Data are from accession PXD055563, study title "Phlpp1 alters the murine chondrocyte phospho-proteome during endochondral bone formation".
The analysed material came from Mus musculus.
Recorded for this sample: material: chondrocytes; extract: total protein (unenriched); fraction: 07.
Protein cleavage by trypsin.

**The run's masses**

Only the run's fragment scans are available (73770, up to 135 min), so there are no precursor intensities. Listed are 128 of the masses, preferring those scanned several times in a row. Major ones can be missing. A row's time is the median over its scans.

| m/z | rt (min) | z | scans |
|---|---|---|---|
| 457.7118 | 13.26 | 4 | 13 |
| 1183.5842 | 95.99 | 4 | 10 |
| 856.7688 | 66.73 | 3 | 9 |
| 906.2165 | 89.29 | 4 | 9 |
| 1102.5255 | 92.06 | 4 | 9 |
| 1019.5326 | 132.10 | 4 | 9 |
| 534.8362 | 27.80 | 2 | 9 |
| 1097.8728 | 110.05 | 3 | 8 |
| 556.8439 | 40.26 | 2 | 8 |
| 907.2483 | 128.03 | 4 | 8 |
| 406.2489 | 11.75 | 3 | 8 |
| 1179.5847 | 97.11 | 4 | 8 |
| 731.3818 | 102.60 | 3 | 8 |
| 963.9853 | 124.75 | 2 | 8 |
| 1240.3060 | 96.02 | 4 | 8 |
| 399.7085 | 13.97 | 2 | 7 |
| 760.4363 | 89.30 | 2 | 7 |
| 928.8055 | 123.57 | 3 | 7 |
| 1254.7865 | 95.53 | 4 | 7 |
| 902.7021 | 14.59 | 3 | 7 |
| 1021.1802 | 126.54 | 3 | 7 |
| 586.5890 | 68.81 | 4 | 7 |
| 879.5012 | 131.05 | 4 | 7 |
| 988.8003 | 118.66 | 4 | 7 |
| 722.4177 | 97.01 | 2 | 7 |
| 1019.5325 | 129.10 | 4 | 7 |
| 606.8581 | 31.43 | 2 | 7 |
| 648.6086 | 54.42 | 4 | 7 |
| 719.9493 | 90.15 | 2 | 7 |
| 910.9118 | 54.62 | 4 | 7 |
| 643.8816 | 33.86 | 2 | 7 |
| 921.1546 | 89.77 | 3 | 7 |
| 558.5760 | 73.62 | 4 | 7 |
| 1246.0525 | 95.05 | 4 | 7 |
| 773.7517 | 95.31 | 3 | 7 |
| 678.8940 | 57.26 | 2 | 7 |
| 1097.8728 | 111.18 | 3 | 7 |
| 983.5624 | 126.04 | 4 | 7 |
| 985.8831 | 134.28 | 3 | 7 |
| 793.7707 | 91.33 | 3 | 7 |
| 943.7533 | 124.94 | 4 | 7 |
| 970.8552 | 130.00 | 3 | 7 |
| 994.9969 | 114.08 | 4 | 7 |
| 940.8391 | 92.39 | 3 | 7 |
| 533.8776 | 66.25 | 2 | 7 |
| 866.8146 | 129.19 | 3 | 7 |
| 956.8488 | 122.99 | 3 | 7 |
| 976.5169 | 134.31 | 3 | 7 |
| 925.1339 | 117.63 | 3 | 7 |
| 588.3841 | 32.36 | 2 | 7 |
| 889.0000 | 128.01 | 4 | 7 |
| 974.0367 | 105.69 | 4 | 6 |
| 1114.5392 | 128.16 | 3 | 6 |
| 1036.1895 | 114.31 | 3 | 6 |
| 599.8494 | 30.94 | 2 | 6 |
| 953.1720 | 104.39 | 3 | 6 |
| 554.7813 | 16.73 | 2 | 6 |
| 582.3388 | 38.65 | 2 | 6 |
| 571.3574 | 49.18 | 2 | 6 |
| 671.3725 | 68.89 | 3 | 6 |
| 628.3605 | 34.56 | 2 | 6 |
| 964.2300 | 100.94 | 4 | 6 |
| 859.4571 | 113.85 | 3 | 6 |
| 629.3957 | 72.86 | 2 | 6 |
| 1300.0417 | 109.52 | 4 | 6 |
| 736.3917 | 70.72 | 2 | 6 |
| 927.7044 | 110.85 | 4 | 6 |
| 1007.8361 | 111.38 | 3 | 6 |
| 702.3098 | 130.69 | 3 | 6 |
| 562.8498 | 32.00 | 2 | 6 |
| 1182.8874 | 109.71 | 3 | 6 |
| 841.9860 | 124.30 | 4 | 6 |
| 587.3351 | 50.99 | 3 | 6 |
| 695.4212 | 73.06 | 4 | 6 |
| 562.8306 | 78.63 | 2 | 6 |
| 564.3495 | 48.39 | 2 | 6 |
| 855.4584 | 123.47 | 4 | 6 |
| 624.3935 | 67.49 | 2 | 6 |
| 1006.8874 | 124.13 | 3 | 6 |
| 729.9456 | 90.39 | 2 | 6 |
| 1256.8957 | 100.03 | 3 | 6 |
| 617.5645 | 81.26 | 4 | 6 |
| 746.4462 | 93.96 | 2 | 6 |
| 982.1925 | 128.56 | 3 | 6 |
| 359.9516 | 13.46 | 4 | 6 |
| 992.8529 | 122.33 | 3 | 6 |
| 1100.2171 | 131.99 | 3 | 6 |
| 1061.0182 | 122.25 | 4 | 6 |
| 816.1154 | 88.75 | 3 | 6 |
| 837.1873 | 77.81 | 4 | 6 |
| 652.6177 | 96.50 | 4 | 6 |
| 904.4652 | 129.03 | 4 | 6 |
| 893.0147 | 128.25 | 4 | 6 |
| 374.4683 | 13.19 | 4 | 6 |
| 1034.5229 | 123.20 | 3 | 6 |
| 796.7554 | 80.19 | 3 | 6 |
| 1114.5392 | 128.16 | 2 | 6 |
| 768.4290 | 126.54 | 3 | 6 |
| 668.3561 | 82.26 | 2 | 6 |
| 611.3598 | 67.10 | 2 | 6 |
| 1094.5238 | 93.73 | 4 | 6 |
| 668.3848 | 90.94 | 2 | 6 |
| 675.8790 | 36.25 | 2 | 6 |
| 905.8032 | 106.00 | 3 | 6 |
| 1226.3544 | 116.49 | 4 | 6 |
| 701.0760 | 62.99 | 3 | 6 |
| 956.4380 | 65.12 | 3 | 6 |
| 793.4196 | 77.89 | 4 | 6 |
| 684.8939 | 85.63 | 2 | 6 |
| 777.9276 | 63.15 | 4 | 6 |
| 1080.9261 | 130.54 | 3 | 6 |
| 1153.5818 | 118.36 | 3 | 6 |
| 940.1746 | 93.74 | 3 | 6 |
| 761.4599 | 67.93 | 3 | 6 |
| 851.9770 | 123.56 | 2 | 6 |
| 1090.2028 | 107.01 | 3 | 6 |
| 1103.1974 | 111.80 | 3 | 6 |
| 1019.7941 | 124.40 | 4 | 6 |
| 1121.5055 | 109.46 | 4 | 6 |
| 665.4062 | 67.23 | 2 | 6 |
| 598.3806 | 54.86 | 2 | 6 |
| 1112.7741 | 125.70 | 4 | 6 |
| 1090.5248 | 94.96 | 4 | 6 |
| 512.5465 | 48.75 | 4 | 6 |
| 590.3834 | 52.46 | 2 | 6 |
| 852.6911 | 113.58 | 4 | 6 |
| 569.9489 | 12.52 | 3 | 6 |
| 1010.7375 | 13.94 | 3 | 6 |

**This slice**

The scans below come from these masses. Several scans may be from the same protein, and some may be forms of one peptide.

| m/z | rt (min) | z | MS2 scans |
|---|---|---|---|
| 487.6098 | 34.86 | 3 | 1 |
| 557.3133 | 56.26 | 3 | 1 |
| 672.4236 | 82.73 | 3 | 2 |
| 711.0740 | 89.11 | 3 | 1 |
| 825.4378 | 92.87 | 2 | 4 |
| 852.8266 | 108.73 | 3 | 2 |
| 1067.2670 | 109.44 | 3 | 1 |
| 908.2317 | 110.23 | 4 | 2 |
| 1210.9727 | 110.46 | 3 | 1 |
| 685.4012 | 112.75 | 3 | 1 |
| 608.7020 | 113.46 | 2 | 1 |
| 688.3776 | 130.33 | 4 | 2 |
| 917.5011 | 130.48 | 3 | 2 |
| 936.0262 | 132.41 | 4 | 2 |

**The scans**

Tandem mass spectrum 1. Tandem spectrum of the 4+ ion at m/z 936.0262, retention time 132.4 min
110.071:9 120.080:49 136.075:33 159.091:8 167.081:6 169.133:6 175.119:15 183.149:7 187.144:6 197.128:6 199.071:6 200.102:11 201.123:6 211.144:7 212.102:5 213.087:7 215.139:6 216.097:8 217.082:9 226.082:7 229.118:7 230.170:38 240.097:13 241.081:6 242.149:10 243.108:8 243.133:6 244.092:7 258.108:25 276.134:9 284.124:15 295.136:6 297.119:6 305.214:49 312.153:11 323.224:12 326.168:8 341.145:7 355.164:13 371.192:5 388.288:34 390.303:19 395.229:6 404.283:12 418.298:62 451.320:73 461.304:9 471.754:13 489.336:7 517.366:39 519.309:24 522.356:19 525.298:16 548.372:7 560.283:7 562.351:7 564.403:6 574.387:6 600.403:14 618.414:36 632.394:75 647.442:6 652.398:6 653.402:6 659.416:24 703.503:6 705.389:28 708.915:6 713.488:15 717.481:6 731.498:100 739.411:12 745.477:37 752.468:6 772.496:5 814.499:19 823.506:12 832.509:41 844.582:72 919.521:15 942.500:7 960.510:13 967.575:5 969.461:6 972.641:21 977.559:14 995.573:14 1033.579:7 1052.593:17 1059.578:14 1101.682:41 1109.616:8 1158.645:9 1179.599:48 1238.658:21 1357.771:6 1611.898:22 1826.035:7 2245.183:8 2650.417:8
Possible peptides:
* (+304.21)-LVTLLQEVDTIEQETIK(+304.21)PLDDC(+57.02)QK(+304.21) [almost certain, 99%]
Protein: Cytokine receptor-like factor 3 (Crlf3, Q9Z2L7)
Assigned peaks:
731.498: b4
451.320: y1
844.582: b5
418.298: b1
305.214: intact tag
1179.599: y7
1101.682: b7
517.366: b2
618.414: b3
1611.898: y8
972.641: b6
390.303: a1
713.488: b4-H2O
600.403: b3-H2O
739.411: y3
1826.035: y10
562.351: y2-NH3
647.442: int(TIK(+304.21))
969.461: y5
703.503: a4
371.192: int(LQE)

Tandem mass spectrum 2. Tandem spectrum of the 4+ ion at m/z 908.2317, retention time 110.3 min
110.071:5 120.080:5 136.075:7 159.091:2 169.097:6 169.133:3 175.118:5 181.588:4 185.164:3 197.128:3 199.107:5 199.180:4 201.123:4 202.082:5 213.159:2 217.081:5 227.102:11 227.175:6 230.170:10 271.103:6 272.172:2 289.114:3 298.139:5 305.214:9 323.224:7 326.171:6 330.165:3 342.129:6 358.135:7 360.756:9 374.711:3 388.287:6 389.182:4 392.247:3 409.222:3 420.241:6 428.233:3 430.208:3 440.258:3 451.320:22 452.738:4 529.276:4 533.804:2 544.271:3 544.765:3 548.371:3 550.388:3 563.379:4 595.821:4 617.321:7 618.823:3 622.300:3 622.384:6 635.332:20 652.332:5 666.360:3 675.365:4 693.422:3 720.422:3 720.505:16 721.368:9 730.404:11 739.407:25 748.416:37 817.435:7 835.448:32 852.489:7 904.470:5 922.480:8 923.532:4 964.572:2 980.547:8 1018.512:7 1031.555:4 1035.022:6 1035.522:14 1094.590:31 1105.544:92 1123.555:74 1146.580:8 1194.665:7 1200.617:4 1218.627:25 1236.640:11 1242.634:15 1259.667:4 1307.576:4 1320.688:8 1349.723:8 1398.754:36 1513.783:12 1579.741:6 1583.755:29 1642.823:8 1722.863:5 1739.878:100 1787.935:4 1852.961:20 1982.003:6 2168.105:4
Possible peptides:
* (+304.21)-DQSLSSNSILLVSELPEDGFTEEDIRK(+304.21) [almost certain, 99%]
Protein: Zinc finger protein 638 (Znf638, Q61464)
Assigned peaks:
1739.878: y12
1105.544: b8-H2O
1123.555: b8
748.416: b4
1398.754: y9
835.448: b5
1218.627: b9-H2O
451.320: y1
1852.961: y13
635.332: b3
720.505: y3
1513.783: y10
730.404: b4-H2O
1236.640: b9
227.102: int(PE)
360.756: y3(2+)
305.214: intact tag
922.480: b6
1349.723: b10
1642.823: y11
1018.512: b7-H2O
817.435: b5-H2O
617.321: b3-H2O
1194.665: y7
1982.003: y14
271.103: int(SSN-H2O)
342.129: int(PED)
420.241: b1
227.175: int(IL)
1035.022: y15(2+)
199.107: int(PE-CO)
120.080: immonium F
202.082: int(SN)
217.081: int(SE)
904.470: b6-H2O
1722.863: y12-NH3
199.180: int(IL-CO)
2168.105: y16
201.123: int(SL)
289.114: int(SSN)
720.422: a4
330.165: int(SEL)
392.247: a1
185.164: int(LV-CO)
213.159: int(LV)
964.572: y5

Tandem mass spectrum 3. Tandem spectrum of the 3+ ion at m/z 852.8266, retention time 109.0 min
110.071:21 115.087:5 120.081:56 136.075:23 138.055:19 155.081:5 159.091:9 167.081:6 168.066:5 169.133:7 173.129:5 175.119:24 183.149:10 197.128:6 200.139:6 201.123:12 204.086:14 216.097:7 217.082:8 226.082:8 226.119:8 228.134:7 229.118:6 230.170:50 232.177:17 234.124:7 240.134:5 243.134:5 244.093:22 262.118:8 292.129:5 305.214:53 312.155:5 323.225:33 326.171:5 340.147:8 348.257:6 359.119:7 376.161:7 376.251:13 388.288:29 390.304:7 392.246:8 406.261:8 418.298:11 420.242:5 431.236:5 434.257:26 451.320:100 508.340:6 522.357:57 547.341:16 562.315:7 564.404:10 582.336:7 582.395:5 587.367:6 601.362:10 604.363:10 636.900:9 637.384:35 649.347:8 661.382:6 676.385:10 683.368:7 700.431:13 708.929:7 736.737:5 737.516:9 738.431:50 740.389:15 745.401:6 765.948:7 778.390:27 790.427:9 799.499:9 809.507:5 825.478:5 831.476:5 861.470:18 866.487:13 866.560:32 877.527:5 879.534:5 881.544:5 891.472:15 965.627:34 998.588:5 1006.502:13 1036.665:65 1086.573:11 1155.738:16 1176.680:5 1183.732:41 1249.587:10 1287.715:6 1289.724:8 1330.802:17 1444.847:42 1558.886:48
Possible peptides:
* (+304.21)-K(+304.21)EVAFFNNFLTDAK(+304.21) [almost certain, 99%]
Protein: Serrate RNA effector molecule homolog (Srrt, Q99MR6)
Assigned peaks:
451.320: y1
1036.665: b4
522.357: y2
120.081: immonium F
305.214: intact tag
738.431: y4
1558.886: b8
1444.847: b7
1183.732: b5
637.384: y3
965.627: b3
866.560: b2
1330.802: b6
1155.738: a5
737.516: b1
376.161: int(FNN)
998.588: y6

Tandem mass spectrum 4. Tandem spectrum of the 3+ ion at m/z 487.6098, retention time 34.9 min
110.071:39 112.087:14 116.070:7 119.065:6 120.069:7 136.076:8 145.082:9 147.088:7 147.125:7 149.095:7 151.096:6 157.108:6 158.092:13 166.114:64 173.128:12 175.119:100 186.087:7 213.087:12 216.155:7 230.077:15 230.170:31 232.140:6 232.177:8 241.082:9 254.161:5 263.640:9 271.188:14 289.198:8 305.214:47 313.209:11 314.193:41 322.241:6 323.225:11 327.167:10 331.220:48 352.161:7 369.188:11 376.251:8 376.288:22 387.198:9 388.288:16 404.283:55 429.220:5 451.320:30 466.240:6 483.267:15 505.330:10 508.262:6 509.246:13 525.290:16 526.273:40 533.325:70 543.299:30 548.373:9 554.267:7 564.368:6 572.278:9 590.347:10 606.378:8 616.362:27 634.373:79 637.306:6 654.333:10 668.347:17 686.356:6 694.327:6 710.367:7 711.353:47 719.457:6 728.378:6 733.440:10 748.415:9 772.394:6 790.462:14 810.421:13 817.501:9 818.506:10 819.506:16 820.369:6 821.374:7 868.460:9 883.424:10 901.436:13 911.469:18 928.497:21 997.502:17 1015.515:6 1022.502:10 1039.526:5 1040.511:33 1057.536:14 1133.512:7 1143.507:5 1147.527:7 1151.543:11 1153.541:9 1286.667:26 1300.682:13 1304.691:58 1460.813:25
Possible peptides:
* (+304.21)-VETVGQPDRR [almost certain, 99%]
Protein: Cytokine receptor-like factor 3 (Crlf3, Q9Z2L7)
Assigned peaks:
175.119: y1
634.373: b3
533.325: b2
166.114: y2(2+)
404.283: b1
331.220: y2
711.353: y6-NH3
305.214: intact tag
314.193: y2-NH3
526.273: y4-NH3
1040.511: y9-NH3
543.299: y4
616.362: b3-H2O
1460.813: p
376.288: a1
928.497: y8
911.469: y8-NH3
525.290: y4-H2O
112.087: immonium R-NH3
790.462: b5
1057.536: y9
158.092: y1-NH3
810.421: y7-NH3
213.087: int(PD)
313.209: y2-H2O
369.188: int(PDR)
733.440: b4
505.330: a2
654.333: y5-NH3
263.640: y4-NH3(2+)
606.378: a3
710.367: y6-H2O
186.087: int(GQ)
157.108: y1-H2O
728.378: y6
429.220: y3-NH3
1039.526: y9-H2O

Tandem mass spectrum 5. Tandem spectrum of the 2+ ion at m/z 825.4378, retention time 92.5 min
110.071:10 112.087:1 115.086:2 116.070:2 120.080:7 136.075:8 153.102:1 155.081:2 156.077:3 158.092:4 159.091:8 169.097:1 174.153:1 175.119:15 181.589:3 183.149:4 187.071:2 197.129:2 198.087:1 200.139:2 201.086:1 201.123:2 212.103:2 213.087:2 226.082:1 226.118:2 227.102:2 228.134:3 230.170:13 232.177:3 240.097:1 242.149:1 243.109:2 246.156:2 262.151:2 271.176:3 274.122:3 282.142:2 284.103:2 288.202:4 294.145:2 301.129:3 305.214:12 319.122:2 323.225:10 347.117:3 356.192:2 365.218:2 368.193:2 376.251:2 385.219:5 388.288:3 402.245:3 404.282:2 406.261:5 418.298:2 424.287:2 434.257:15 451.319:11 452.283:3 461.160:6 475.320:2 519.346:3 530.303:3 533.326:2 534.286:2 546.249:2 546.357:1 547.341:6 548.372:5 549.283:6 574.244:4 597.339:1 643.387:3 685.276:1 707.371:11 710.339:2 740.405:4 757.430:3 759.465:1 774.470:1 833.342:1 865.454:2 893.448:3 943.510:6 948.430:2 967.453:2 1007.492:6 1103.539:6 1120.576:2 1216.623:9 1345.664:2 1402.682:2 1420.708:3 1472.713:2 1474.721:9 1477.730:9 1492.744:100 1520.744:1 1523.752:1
Possible peptides:
* (+304.21)-EIC(+57.02)WNLQNIR [almost certain, 99%]
Protein: Serrate RNA effector molecule homolog (Srrt, Q99MR6)
Assigned peaks:
175.119: y1
434.257: b1
305.214: intact tag
707.371: b3
1216.623: y9
159.091: immonium W
461.160: int(C(+57.02)WN)
547.341: b2
1007.492: b5
1103.539: y8
943.510: y7
406.261: a1
385.219: y3-NH3
740.405: y6-NH3
574.244: int(IC(+57.02)WN)
158.092: y1-NH3
288.202: y2
893.448: b4
271.176: y2-NH3
643.387: y5
519.346: a2
402.245: y3
757.430: y6
530.303: y4
356.192: int(NLQ)
865.454: a4
1120.576: b6
112.087: immonium R-NH3

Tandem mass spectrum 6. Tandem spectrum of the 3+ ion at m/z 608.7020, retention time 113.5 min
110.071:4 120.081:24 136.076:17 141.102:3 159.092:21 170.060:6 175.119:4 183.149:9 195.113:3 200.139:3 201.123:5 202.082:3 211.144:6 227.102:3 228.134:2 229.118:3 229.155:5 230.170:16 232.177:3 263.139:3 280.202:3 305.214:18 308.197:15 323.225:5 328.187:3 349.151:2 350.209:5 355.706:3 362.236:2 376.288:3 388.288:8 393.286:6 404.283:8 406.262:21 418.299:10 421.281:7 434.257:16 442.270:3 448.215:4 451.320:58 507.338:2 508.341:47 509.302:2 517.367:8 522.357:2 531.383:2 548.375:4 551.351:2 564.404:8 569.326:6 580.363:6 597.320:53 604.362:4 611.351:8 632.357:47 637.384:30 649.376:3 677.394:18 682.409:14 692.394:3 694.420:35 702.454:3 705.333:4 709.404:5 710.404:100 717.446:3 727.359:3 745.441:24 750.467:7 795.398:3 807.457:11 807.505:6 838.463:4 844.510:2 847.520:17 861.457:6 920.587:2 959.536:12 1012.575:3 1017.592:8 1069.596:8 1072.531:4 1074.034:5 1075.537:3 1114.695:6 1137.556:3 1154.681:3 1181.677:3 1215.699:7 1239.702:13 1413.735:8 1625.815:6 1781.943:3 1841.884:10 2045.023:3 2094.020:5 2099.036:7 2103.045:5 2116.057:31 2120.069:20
Possible peptides:
* (+304.21)-EYIPPLIWGK(+304.21) [almost certain, 99%]
Protein: Monoacylglycerol lipase ABHD2 (Abhd2, Q9QXM0)
Assigned peaks:
710.404: b3
451.320: y1
597.320: b2
508.341: y2
694.420: y3
159.092: immonium W
406.262: a1
305.214: intact tag
677.394: y3-NH3
136.076: immonium Y
434.257: b1
308.197: int(IPP)
682.409: a3
807.457: b4
183.149: int(IP-CO)
1017.592: b6
421.281: int(IPPL)
569.326: a2
211.144: int(IP)
807.505: y4
1114.695: y7
692.394: b3-H2O
195.113: int(PP)
920.587: y5

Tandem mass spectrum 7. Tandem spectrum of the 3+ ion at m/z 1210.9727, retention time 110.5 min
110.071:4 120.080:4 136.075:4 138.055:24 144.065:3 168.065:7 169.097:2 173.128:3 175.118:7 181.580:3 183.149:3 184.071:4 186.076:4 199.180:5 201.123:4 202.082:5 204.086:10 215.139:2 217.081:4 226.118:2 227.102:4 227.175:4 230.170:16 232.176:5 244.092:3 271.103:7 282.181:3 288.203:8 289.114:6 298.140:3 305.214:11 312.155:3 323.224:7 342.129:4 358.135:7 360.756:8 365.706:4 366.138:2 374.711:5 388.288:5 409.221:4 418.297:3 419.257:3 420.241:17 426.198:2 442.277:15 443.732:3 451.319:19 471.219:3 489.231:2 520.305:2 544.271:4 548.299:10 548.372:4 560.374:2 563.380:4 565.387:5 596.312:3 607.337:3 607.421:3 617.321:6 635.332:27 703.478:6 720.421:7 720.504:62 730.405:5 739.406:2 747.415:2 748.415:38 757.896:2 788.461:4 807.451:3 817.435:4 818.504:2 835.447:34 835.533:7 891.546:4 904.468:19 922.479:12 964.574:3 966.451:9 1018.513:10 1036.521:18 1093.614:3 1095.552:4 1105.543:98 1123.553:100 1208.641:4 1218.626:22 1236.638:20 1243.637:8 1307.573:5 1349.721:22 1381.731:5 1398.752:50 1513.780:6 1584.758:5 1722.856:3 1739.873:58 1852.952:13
Possible peptides:
* (+304.21)-DQSLSSNSILLVSELPEDGFTEEDIRK(+304.21) with an M+1 precursor [almost certain, 99%]
Protein: Zinc finger protein 638 (Znf638, Q61464)
Assigned peaks:
1123.553: b8
1105.543: b8-H2O
720.504: y3
1739.873: y12
1398.752: y9
748.415: b4
835.447: b5
635.332: b3
1218.626: b9-H2O
1349.721: b10
1236.638: b9
904.468: b6-H2O
451.319: y1
1036.521: b7
420.241: b1
1852.952: y13
922.479: b6
305.214: intact tag
548.299: b2
1018.513: b7-H2O
360.756: y3(2+)
271.103: int(SSN-H2O)
835.533: y4
720.421: a4
617.321: b3-H2O
703.478: y3-NH3
289.114: int(SSN)
1513.780: y10
199.180: int(IL-CO)
202.082: int(SN)
1381.731: y9-NH3
730.405: b4-H2O
201.123: int(SL)
1208.641: a9
817.435: b5-H2O
120.080: immonium F
342.129: int(PED)
1095.552: a8
184.071: int(SN-H2O)
227.175: int(IL)
217.081: int(SE)
227.102: int(PE)
964.574: y5
607.337: a3
607.421: y2
807.451: a5
173.128: int(SL-CO)
1093.614: y6
1722.856: y12-NH3
818.504: y4-NH3
520.305: a2

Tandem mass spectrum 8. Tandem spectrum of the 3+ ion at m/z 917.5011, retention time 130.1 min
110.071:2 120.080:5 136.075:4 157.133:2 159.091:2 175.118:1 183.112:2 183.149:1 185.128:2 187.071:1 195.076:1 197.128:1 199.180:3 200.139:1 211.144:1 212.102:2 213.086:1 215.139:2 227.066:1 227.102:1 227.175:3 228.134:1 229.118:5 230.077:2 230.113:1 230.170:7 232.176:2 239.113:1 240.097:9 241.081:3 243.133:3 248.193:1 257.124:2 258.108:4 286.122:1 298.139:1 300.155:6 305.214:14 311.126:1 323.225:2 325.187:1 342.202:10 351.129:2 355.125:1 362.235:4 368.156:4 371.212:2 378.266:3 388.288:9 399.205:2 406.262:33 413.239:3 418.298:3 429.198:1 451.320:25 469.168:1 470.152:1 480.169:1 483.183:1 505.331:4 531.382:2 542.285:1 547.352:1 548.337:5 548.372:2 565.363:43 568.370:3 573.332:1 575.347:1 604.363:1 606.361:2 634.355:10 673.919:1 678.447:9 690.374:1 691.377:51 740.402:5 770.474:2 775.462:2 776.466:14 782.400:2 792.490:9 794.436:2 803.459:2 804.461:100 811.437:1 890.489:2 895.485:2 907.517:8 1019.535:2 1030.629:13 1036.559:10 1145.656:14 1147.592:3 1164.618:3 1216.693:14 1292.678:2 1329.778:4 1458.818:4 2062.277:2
Possible peptides:
* (+304.21)-TPMGIILDALEQQEDNINK(+304.21) [almost certain, 99%]
Protein: PRA1 family protein 3 (Arl6ip5, Q8R5J9)
Assigned peaks:
804.461: b5
691.377: b4
565.363: y2
406.262: b1
451.320: y1
776.466: a5
1145.656: b8
305.214: intact tag
1216.693: b9
1030.629: b7
342.202: int(ILD)
1036.559: y6
634.355: b3
792.490: y4
678.447: y3
240.097: int(EQ-H2O)
907.517: y5
300.155: int(LDA)
229.118: int(LD)
548.337: y2-NH3
1329.778: b10
258.108: int(EQ)
1458.818: b11
243.133: int(LE)
227.175: int(II)
1164.618: y7
1147.592: y7-NH3
413.239: int(ILDA)
378.266: a1
199.180: int(II-CO)
257.124: int(QQ)
1292.678: y8
1019.535: y6-NH3
399.205: int(PMGI)
215.139: int(LE-CO)
890.489: y5-NH3
775.462: y4-NH3
606.361: a3
230.077: int(DN)
185.128: int(AL)
157.133: int(AL-CO)
547.352: y2-H2O
187.071: int(DA)
228.134: int(NI)
286.122: int(PMG)
429.198: int(DALE)
230.113: int(EQ-CO)
200.139: int(NI-CO)

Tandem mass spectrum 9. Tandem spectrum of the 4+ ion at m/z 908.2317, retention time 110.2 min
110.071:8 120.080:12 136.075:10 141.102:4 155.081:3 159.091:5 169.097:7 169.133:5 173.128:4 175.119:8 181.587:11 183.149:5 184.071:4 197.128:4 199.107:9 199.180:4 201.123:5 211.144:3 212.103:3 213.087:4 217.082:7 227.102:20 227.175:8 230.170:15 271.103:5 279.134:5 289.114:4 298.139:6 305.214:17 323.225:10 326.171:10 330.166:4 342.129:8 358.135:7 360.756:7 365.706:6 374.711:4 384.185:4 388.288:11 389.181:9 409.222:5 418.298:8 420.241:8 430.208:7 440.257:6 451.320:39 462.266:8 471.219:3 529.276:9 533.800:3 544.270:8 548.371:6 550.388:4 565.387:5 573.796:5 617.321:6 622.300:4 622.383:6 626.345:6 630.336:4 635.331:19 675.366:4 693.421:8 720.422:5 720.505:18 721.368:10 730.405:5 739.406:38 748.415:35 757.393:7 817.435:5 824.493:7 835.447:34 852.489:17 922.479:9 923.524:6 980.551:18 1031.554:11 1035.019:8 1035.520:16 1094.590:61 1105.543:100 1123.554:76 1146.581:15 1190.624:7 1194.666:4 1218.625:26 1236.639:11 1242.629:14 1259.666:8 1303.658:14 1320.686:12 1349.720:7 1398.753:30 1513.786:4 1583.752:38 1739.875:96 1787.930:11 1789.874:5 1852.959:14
Same precursor as scan 2 and at about the same time. Recurring here: scan 2's y3, y3(2+), y7, y9, y10, y12, y13 and y15(2+).
Possible peptides:
* (+304.21)-DQSLSSNSILLVSELPEDGFTEEDIRK(+304.21) [almost certain, 99%]
Protein: Zinc finger protein 638 (Znf638, Q61464)
Assigned peaks:
1105.543: b8-H2O
1739.875: y12
1123.554: b8
451.320: y1
748.415: b4
835.447: b5
1398.753: y9
1218.625: b9-H2O
227.102: int(PE)
635.331: b3
720.505: y3
305.214: intact tag
1035.520: y15(2+) iso1
1852.959: y13
120.080: immonium F
1236.639: b9
199.107: int(PE-CO)
922.479: b6
342.129: int(PED)
1035.019: y15(2+)
420.241: b1
227.175: int(IL)
217.082: int(SE)
360.756: y3(2+)
757.393: y10(2+)
1349.720: b10
617.321: b3-H2O
730.405: b4-H2O
201.123: int(SL)
271.103: int(SSN-H2O)
720.422: a4
817.435: b5-H2O
183.149: int(LP-CO)
1194.666: y7
199.180: int(IL-CO)
289.114: int(SSN)
173.128: int(SL-CO)
1513.786: y10
330.166: int(SEL)
211.144: int(LP)

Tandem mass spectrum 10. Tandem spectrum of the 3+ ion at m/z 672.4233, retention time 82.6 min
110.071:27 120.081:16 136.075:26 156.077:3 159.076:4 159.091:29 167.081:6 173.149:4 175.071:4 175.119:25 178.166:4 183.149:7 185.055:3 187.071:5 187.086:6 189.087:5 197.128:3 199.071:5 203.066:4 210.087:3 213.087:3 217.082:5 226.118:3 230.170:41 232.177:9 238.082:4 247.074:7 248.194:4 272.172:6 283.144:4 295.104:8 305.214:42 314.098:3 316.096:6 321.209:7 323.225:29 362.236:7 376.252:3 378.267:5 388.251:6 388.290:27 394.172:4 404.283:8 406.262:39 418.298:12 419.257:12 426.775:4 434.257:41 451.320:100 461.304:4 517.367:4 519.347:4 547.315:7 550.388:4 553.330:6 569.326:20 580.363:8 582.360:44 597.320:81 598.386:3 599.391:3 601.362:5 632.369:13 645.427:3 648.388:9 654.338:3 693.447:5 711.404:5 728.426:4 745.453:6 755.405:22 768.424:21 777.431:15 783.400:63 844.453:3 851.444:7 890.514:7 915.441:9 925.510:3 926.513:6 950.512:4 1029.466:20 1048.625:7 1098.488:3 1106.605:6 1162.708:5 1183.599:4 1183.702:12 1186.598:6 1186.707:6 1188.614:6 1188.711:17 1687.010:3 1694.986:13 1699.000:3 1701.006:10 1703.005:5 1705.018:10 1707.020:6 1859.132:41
Possible peptides:
* (+304.21)-TLEEIK(+304.21)LEK(+304.21) [almost certain, 99%]
Protein: Zinc finger CCCH domain-containing protein 11A (Zc3h11a, Q6NZF1)
Assigned peaks:
451.320: y1
305.214: intact tag
406.262: b1
777.431: b4
648.388: b3
580.363: y2
890.514: b5
693.447: y3
378.267: a1
519.347: b2

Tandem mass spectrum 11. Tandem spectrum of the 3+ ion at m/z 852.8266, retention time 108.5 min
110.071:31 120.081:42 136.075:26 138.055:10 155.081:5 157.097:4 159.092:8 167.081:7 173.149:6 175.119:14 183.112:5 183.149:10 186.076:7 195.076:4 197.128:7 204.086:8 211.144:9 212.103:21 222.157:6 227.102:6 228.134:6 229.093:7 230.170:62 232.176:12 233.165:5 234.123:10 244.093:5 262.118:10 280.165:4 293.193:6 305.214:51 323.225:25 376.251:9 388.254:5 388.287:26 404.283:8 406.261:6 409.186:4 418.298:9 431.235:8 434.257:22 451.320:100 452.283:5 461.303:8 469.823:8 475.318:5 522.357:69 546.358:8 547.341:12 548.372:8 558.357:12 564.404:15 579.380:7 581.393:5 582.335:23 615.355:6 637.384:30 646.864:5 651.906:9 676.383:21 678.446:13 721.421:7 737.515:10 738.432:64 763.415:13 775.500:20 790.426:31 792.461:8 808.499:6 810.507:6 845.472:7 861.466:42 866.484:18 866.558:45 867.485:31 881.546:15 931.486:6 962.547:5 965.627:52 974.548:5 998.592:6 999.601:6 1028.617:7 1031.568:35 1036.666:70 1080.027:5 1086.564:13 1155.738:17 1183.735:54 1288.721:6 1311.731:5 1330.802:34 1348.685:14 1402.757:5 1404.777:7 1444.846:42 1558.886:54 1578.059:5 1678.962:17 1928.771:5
Same precursor as scan 3. Recurring here: that scan's b6, b7, b8, y1, y2, y3, y4 and y6.
Possible peptides:
* (+304.21)-K(+304.21)EVAFFNNFLTDAK(+304.21) [almost certain, 99%]
Protein: Serrate RNA effector molecule homolog (Srrt, Q99MR6)
Assigned peaks:
451.320: y1
1036.666: b4
522.357: y2
738.432: y4
1183.735: b5
1558.886: b8
965.627: b3
305.214: intact tag
866.558: b2
1444.846: b7
120.081: immonium F
1330.802: b6
637.384: y3
1155.738: a5
737.515: b1
999.601: y6 iso1
998.592: y6
409.186: int(FFN)

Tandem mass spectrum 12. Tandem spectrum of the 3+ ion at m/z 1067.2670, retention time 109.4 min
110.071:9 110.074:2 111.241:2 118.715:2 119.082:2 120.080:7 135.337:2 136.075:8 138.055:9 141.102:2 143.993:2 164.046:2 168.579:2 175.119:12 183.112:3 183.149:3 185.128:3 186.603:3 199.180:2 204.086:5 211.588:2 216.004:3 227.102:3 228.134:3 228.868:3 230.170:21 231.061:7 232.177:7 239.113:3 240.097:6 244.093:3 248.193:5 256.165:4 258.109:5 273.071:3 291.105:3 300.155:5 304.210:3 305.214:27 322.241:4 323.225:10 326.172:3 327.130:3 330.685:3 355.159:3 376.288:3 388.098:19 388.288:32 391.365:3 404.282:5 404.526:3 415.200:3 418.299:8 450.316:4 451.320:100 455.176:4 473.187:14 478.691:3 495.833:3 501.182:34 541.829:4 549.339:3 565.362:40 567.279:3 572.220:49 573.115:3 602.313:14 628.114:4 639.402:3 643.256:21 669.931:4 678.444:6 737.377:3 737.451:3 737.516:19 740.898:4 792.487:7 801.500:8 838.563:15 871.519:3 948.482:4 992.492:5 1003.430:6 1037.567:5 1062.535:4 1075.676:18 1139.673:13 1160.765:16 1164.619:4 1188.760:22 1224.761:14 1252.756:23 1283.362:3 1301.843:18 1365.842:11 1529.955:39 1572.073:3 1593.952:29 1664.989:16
Possible peptides:
* (+304.21)-K(+304.21)TPM(+15.99)GIILDALEQQEDNINK(+304.21) with an M+1 precursor [more likely than not, 75%]
* (+304.21)-K(+304.21)TP(+15.99)MGIILDALEQQEDNINK(+304.21) with an M+1 precursor [less likely, 20%]
Too few site-determining ions to place the modification firmly.
Protein: PRA1 family protein 3 (Arl6ip5, Q8R5J9)
Assigned peaks, taking the likeliest candidate:
451.320: y1
565.362: y2
1529.955: b9-CH4SO
1593.952: b9
305.214: intact tag
1252.756: b6
1188.760: b6-CH4SO
737.516: b1
1301.843: b7-CH4SO
1075.676: b5-CH4SO
1664.989: b10
838.563: b2
1224.761: a6
1139.673: b5
1365.842: b7
792.487: y4
678.444: y3
300.155: int(LDA)
1164.619: y7
541.829: b4(2+)
415.200: int(PM(+15.99)GI)

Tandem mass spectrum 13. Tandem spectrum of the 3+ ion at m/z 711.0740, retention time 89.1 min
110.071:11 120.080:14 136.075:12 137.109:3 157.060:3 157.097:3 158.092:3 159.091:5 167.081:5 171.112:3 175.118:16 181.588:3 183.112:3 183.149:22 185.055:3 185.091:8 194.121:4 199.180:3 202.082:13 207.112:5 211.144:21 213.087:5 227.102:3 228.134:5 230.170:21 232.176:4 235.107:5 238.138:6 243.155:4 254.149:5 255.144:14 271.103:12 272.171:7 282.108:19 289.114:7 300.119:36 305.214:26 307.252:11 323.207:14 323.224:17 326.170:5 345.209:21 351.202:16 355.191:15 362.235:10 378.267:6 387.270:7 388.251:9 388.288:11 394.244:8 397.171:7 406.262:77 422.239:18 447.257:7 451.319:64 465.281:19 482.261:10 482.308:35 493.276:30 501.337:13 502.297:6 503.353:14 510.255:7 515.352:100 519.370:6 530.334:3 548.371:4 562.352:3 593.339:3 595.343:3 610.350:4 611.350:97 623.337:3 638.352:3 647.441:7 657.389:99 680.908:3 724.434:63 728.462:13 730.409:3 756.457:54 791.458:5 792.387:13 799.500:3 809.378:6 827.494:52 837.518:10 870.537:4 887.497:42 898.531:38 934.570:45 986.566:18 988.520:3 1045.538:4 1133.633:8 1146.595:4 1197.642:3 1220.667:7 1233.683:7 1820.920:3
Possible peptides:
* (+304.21)-TPPGVAAPSDPLLC(+57.02)K(+304.21) [almost certain, 99%]
Protein: RNA-binding motif, single-stranded-interacting protein 2 (Rbms2, Q8VC70)
Assigned peaks:
657.389: b4
611.350: y2
406.262: b1
451.319: y1
724.434: y3
756.457: b5
827.494: b6
934.570: y5
898.531: b7
300.119: int(PSD)
493.276: int(PPGVAA)
305.214: intact tag
282.108: int(PSD-H2O)
422.239: int(PPGVA)
351.202: int(PPGV)
728.462: a5
837.518: y4
397.171: int(PSDP)
510.255: int(PSDPL)
1233.683: y8
378.267: a1
326.170: int(DPL)
254.149: int(PGV)
228.134: int(GVA)
870.537: a7
593.339: y2-H2O
799.500: a6
1197.642: b10
623.337: int(PSDPLL)
Probably co-isolated: (+304.21)-ATISNPVTGALETVHYR, 3+, precursor 711.73. Ions: y1 175.118, b5 791.458, y8 988.520, y9 1045.538, y10 1146.595

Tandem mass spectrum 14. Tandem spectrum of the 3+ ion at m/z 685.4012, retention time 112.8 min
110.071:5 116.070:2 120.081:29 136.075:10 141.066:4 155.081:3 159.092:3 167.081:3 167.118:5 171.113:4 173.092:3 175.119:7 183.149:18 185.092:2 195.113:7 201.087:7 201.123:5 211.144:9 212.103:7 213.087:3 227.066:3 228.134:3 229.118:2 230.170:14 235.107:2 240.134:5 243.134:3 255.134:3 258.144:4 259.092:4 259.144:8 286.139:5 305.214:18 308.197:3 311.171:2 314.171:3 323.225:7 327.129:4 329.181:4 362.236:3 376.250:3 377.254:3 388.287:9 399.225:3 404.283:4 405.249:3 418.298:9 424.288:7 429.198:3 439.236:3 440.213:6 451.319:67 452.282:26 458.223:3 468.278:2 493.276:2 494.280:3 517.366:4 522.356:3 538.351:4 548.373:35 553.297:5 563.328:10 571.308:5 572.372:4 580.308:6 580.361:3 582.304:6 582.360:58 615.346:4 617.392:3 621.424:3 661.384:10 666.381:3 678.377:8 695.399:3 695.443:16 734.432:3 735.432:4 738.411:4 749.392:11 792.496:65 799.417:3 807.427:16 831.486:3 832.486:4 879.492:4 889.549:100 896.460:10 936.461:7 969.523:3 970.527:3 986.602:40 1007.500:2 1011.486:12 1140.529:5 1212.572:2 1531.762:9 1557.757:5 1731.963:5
Possible peptides:
* LGSIAEIDLGVPPPIMK(+304.21) [highly likely, 95%]
Protein: Serrate RNA effector molecule homolog (Srrt, Q99MR6)
Assigned peaks:
889.549: y5
451.319: y1
792.496: y4
582.360: y2
986.602: y6
183.149: int(PI-CO)
305.214: intact tag
695.443: y3
211.144: int(PI)
201.087: int(AE)
195.113: int(PP)
286.139: int(DLG)
201.123: int(SI)
553.297: b6-H2O
571.308: b6
240.134: b3-H2O
167.118: int(PP-CO)
258.144: b3
171.113: b2
329.181: int(GSIA)
308.197: int(PPI)
399.225: int(IDLG)
405.249: int(PPPI)
173.092: int(AE-CO)
429.198: int(AEID)
439.236: int(PPIM)
243.134: int(EI)
666.381: b7-H2O
314.171: int(IAE)
799.417: b8
969.523: b10
229.118: int(ID)

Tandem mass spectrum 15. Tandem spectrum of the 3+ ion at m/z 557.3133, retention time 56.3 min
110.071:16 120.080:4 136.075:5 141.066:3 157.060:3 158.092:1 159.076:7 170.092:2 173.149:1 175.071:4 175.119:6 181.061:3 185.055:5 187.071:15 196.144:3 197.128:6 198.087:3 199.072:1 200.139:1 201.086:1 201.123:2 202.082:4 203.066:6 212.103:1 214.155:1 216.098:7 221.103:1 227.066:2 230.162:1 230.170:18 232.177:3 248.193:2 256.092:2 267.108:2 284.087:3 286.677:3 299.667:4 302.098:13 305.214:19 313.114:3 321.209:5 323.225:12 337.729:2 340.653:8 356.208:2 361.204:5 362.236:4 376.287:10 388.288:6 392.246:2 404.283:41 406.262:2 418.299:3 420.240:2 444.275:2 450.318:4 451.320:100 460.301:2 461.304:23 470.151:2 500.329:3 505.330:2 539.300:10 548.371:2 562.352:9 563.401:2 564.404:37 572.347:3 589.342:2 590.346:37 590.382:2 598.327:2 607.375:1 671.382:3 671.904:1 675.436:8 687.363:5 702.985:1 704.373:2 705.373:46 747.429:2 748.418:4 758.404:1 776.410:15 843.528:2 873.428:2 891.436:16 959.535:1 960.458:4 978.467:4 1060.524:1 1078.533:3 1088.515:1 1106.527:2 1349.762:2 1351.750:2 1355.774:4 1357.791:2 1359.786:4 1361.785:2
Possible peptides:
* (+304.21)-VGEN(+0.98)ADSQIK(+304.21) [almost certain, 99%]
Protein: Histone H1.0 (H1-0, P10922)
Assigned peaks:
451.320: y1
705.373: b4
404.283: b1
590.346: b3
564.404: y2
461.304: b2
305.214: intact tag
891.436: b6
187.071: int(GE)
776.410: b5
302.098: int(GEN(+0.98))
376.287: a1
562.352: a3
675.436: y3-NH3
159.076: int(GE-CO)
216.098: int(SQ)
203.066: int(DS)
185.055: int(DS-H2O)
687.363: b4-H2O
960.458: b7-H2O
748.418: a5
175.071: int(DS-CO)
978.467: b7
198.087: int(SQ-H2O)
1078.533: a8
284.087: int(GEN(+0.98)-H2O)
1106.527: b8
873.428: b6-H2O
1088.515: b8-H2O
758.404: b5-H2O

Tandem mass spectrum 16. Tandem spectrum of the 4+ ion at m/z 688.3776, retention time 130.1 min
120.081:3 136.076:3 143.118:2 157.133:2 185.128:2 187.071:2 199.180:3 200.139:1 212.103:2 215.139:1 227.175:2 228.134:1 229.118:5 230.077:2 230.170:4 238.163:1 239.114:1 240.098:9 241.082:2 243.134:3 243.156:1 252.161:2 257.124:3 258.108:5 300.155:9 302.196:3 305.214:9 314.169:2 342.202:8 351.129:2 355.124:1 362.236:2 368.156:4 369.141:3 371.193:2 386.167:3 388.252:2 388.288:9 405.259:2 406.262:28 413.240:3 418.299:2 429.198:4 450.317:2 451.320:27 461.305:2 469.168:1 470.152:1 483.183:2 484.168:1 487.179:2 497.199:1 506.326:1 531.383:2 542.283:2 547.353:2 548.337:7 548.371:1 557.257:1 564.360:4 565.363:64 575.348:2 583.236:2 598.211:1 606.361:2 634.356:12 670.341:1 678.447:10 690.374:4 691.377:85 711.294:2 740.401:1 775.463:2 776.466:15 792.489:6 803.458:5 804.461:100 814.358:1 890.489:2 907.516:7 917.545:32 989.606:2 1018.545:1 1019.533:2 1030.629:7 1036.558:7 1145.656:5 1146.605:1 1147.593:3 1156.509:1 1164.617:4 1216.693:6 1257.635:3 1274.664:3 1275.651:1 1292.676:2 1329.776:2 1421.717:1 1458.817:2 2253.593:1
Same neutral mass as scan 8, in a different charge state and at about the same time. The peaks in common include that scan's y1, y2, y3, y4, y5, y6, y7 and y8.
Possible peptides:
* (+304.21)-TPMGIILDALEQQEDNINK(+304.21) [almost certain, 99%]
Protein: PRA1 family protein 3 (Arl6ip5, Q8R5J9)
Assigned peaks:
804.461: b5
691.377: b4
565.363: y2
917.545: b6
406.262: b1
451.320: y1
776.466: a5
634.356: b3
678.447: y3
300.155: int(LDA)
305.214: intact tag
240.098: int(EQ-H2O)
342.202: int(ILD)
548.337: y2-NH3
907.516: y5
1036.558: y6
1030.629: b7
792.489: y4
1216.693: b9
1145.656: b8
258.108: int(EQ)
229.118: int(LD)
368.156: int(EQQ-H2O)
429.198: int(DALE)
1164.617: y7
243.134: int(LE)
413.240: int(ILDA)
1147.593: y7-NH3
199.180: int(II-CO)
386.167: int(EQQ)
257.124: int(QQ)
1274.664: y8-H2O
1019.533: y6-NH3
890.489: y5-NH3
775.463: y4-NH3
187.071: int(DA)
230.077: int(DN)
227.175: int(II)
547.353: y2-H2O
1329.776: b10
606.361: a3
371.193: int(LEQ)
157.133: int(AL-CO)
1458.817: b11
1292.676: y8
185.128: int(AL)
314.169: int(ALE)
487.179: int(QEDN)
200.139: int(NI-CO)
1275.651: y8-NH3
1146.605: y7-H2O
215.139: int(LE-CO)
228.134: int(NI)
1018.545: y6-H2O
1421.717: y9

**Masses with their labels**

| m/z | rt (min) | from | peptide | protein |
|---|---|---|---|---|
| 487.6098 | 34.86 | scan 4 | (+304.21)-VETVGQPDRR | Crlf3 |
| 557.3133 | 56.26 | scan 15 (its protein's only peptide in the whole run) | (+304.21)-VGEN(+0.98)ADSQIK(+304.21) | H1-0 (rests on one peptide) |
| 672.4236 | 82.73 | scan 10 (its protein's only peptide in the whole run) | (+304.21)-TLEEIK(+304.21)LEK(+304.21) | Zc3h11a (rests on one peptide) |
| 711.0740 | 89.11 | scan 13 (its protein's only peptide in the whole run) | (+304.21)-TPPGVAAPSDPLLC(+57.02)K(+304.21) | Rbms2 (rests on one peptide) |
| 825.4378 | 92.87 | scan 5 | (+304.21)-EIC(+57.02)WNLQNIR | Srrt |
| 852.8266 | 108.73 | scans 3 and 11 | (+304.21)-K(+304.21)EVAFFNNFLTDAK(+304.21) | Srrt |
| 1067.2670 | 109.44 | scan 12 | (+304.21)-K(+304.21)TPM(+15.99)GIILDALEQQEDNINK(+304.21) with an M+1 precursor (site uncertain) | Arl6ip5 |
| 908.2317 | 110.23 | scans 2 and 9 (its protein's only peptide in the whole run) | (+304.21)-DQSLSSNSILLVSELPEDGFTEEDIRK(+304.21) | Znf638 (rests on one peptide) |
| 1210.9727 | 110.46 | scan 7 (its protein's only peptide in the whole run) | (+304.21)-DQSLSSNSILLVSELPEDGFTEEDIRK(+304.21) with an M+1 precursor | Znf638 (rests on one peptide) |
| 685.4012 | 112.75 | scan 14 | LGSIAEIDLGVPPPIMK(+304.21) | Srrt |
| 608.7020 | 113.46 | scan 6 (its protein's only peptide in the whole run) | (+304.21)-EYIPPLIWGK(+304.21) | Abhd2 (rests on one peptide) |
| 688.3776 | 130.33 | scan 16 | (+304.21)-TPMGIILDALEQQEDNINK(+304.21) | Arl6ip5 |
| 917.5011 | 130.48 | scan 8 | (+304.21)-TPMGIILDALEQQEDNINK(+304.21) | Arl6ip5 |
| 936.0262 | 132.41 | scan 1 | (+304.21)-LVTLLQEVDTIEQETIK(+304.21)PLDDC(+57.02)QK(+304.21) | Crlf3 |

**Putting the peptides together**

- Scans 1 and 4: 2 peptides of Cytokine receptor-like factor 3 (Crlf3, Q9Z2L7). These scans cover residues 74-97 and 321-330 of its 442 residues.
- Scans 3, 5, 11 and 14: 3 peptides of Serrate RNA effector molecule homolog (Srrt, Q99MR6). These scans cover residues 134-150, 476-485 and 744-757 of its 875 residues.
- Scans 8, 12 and 16: 2 peptides of PRA1 family protein 3 (Arl6ip5, Q8R5J9). These scans cover residues 159-178 of its 188 residues.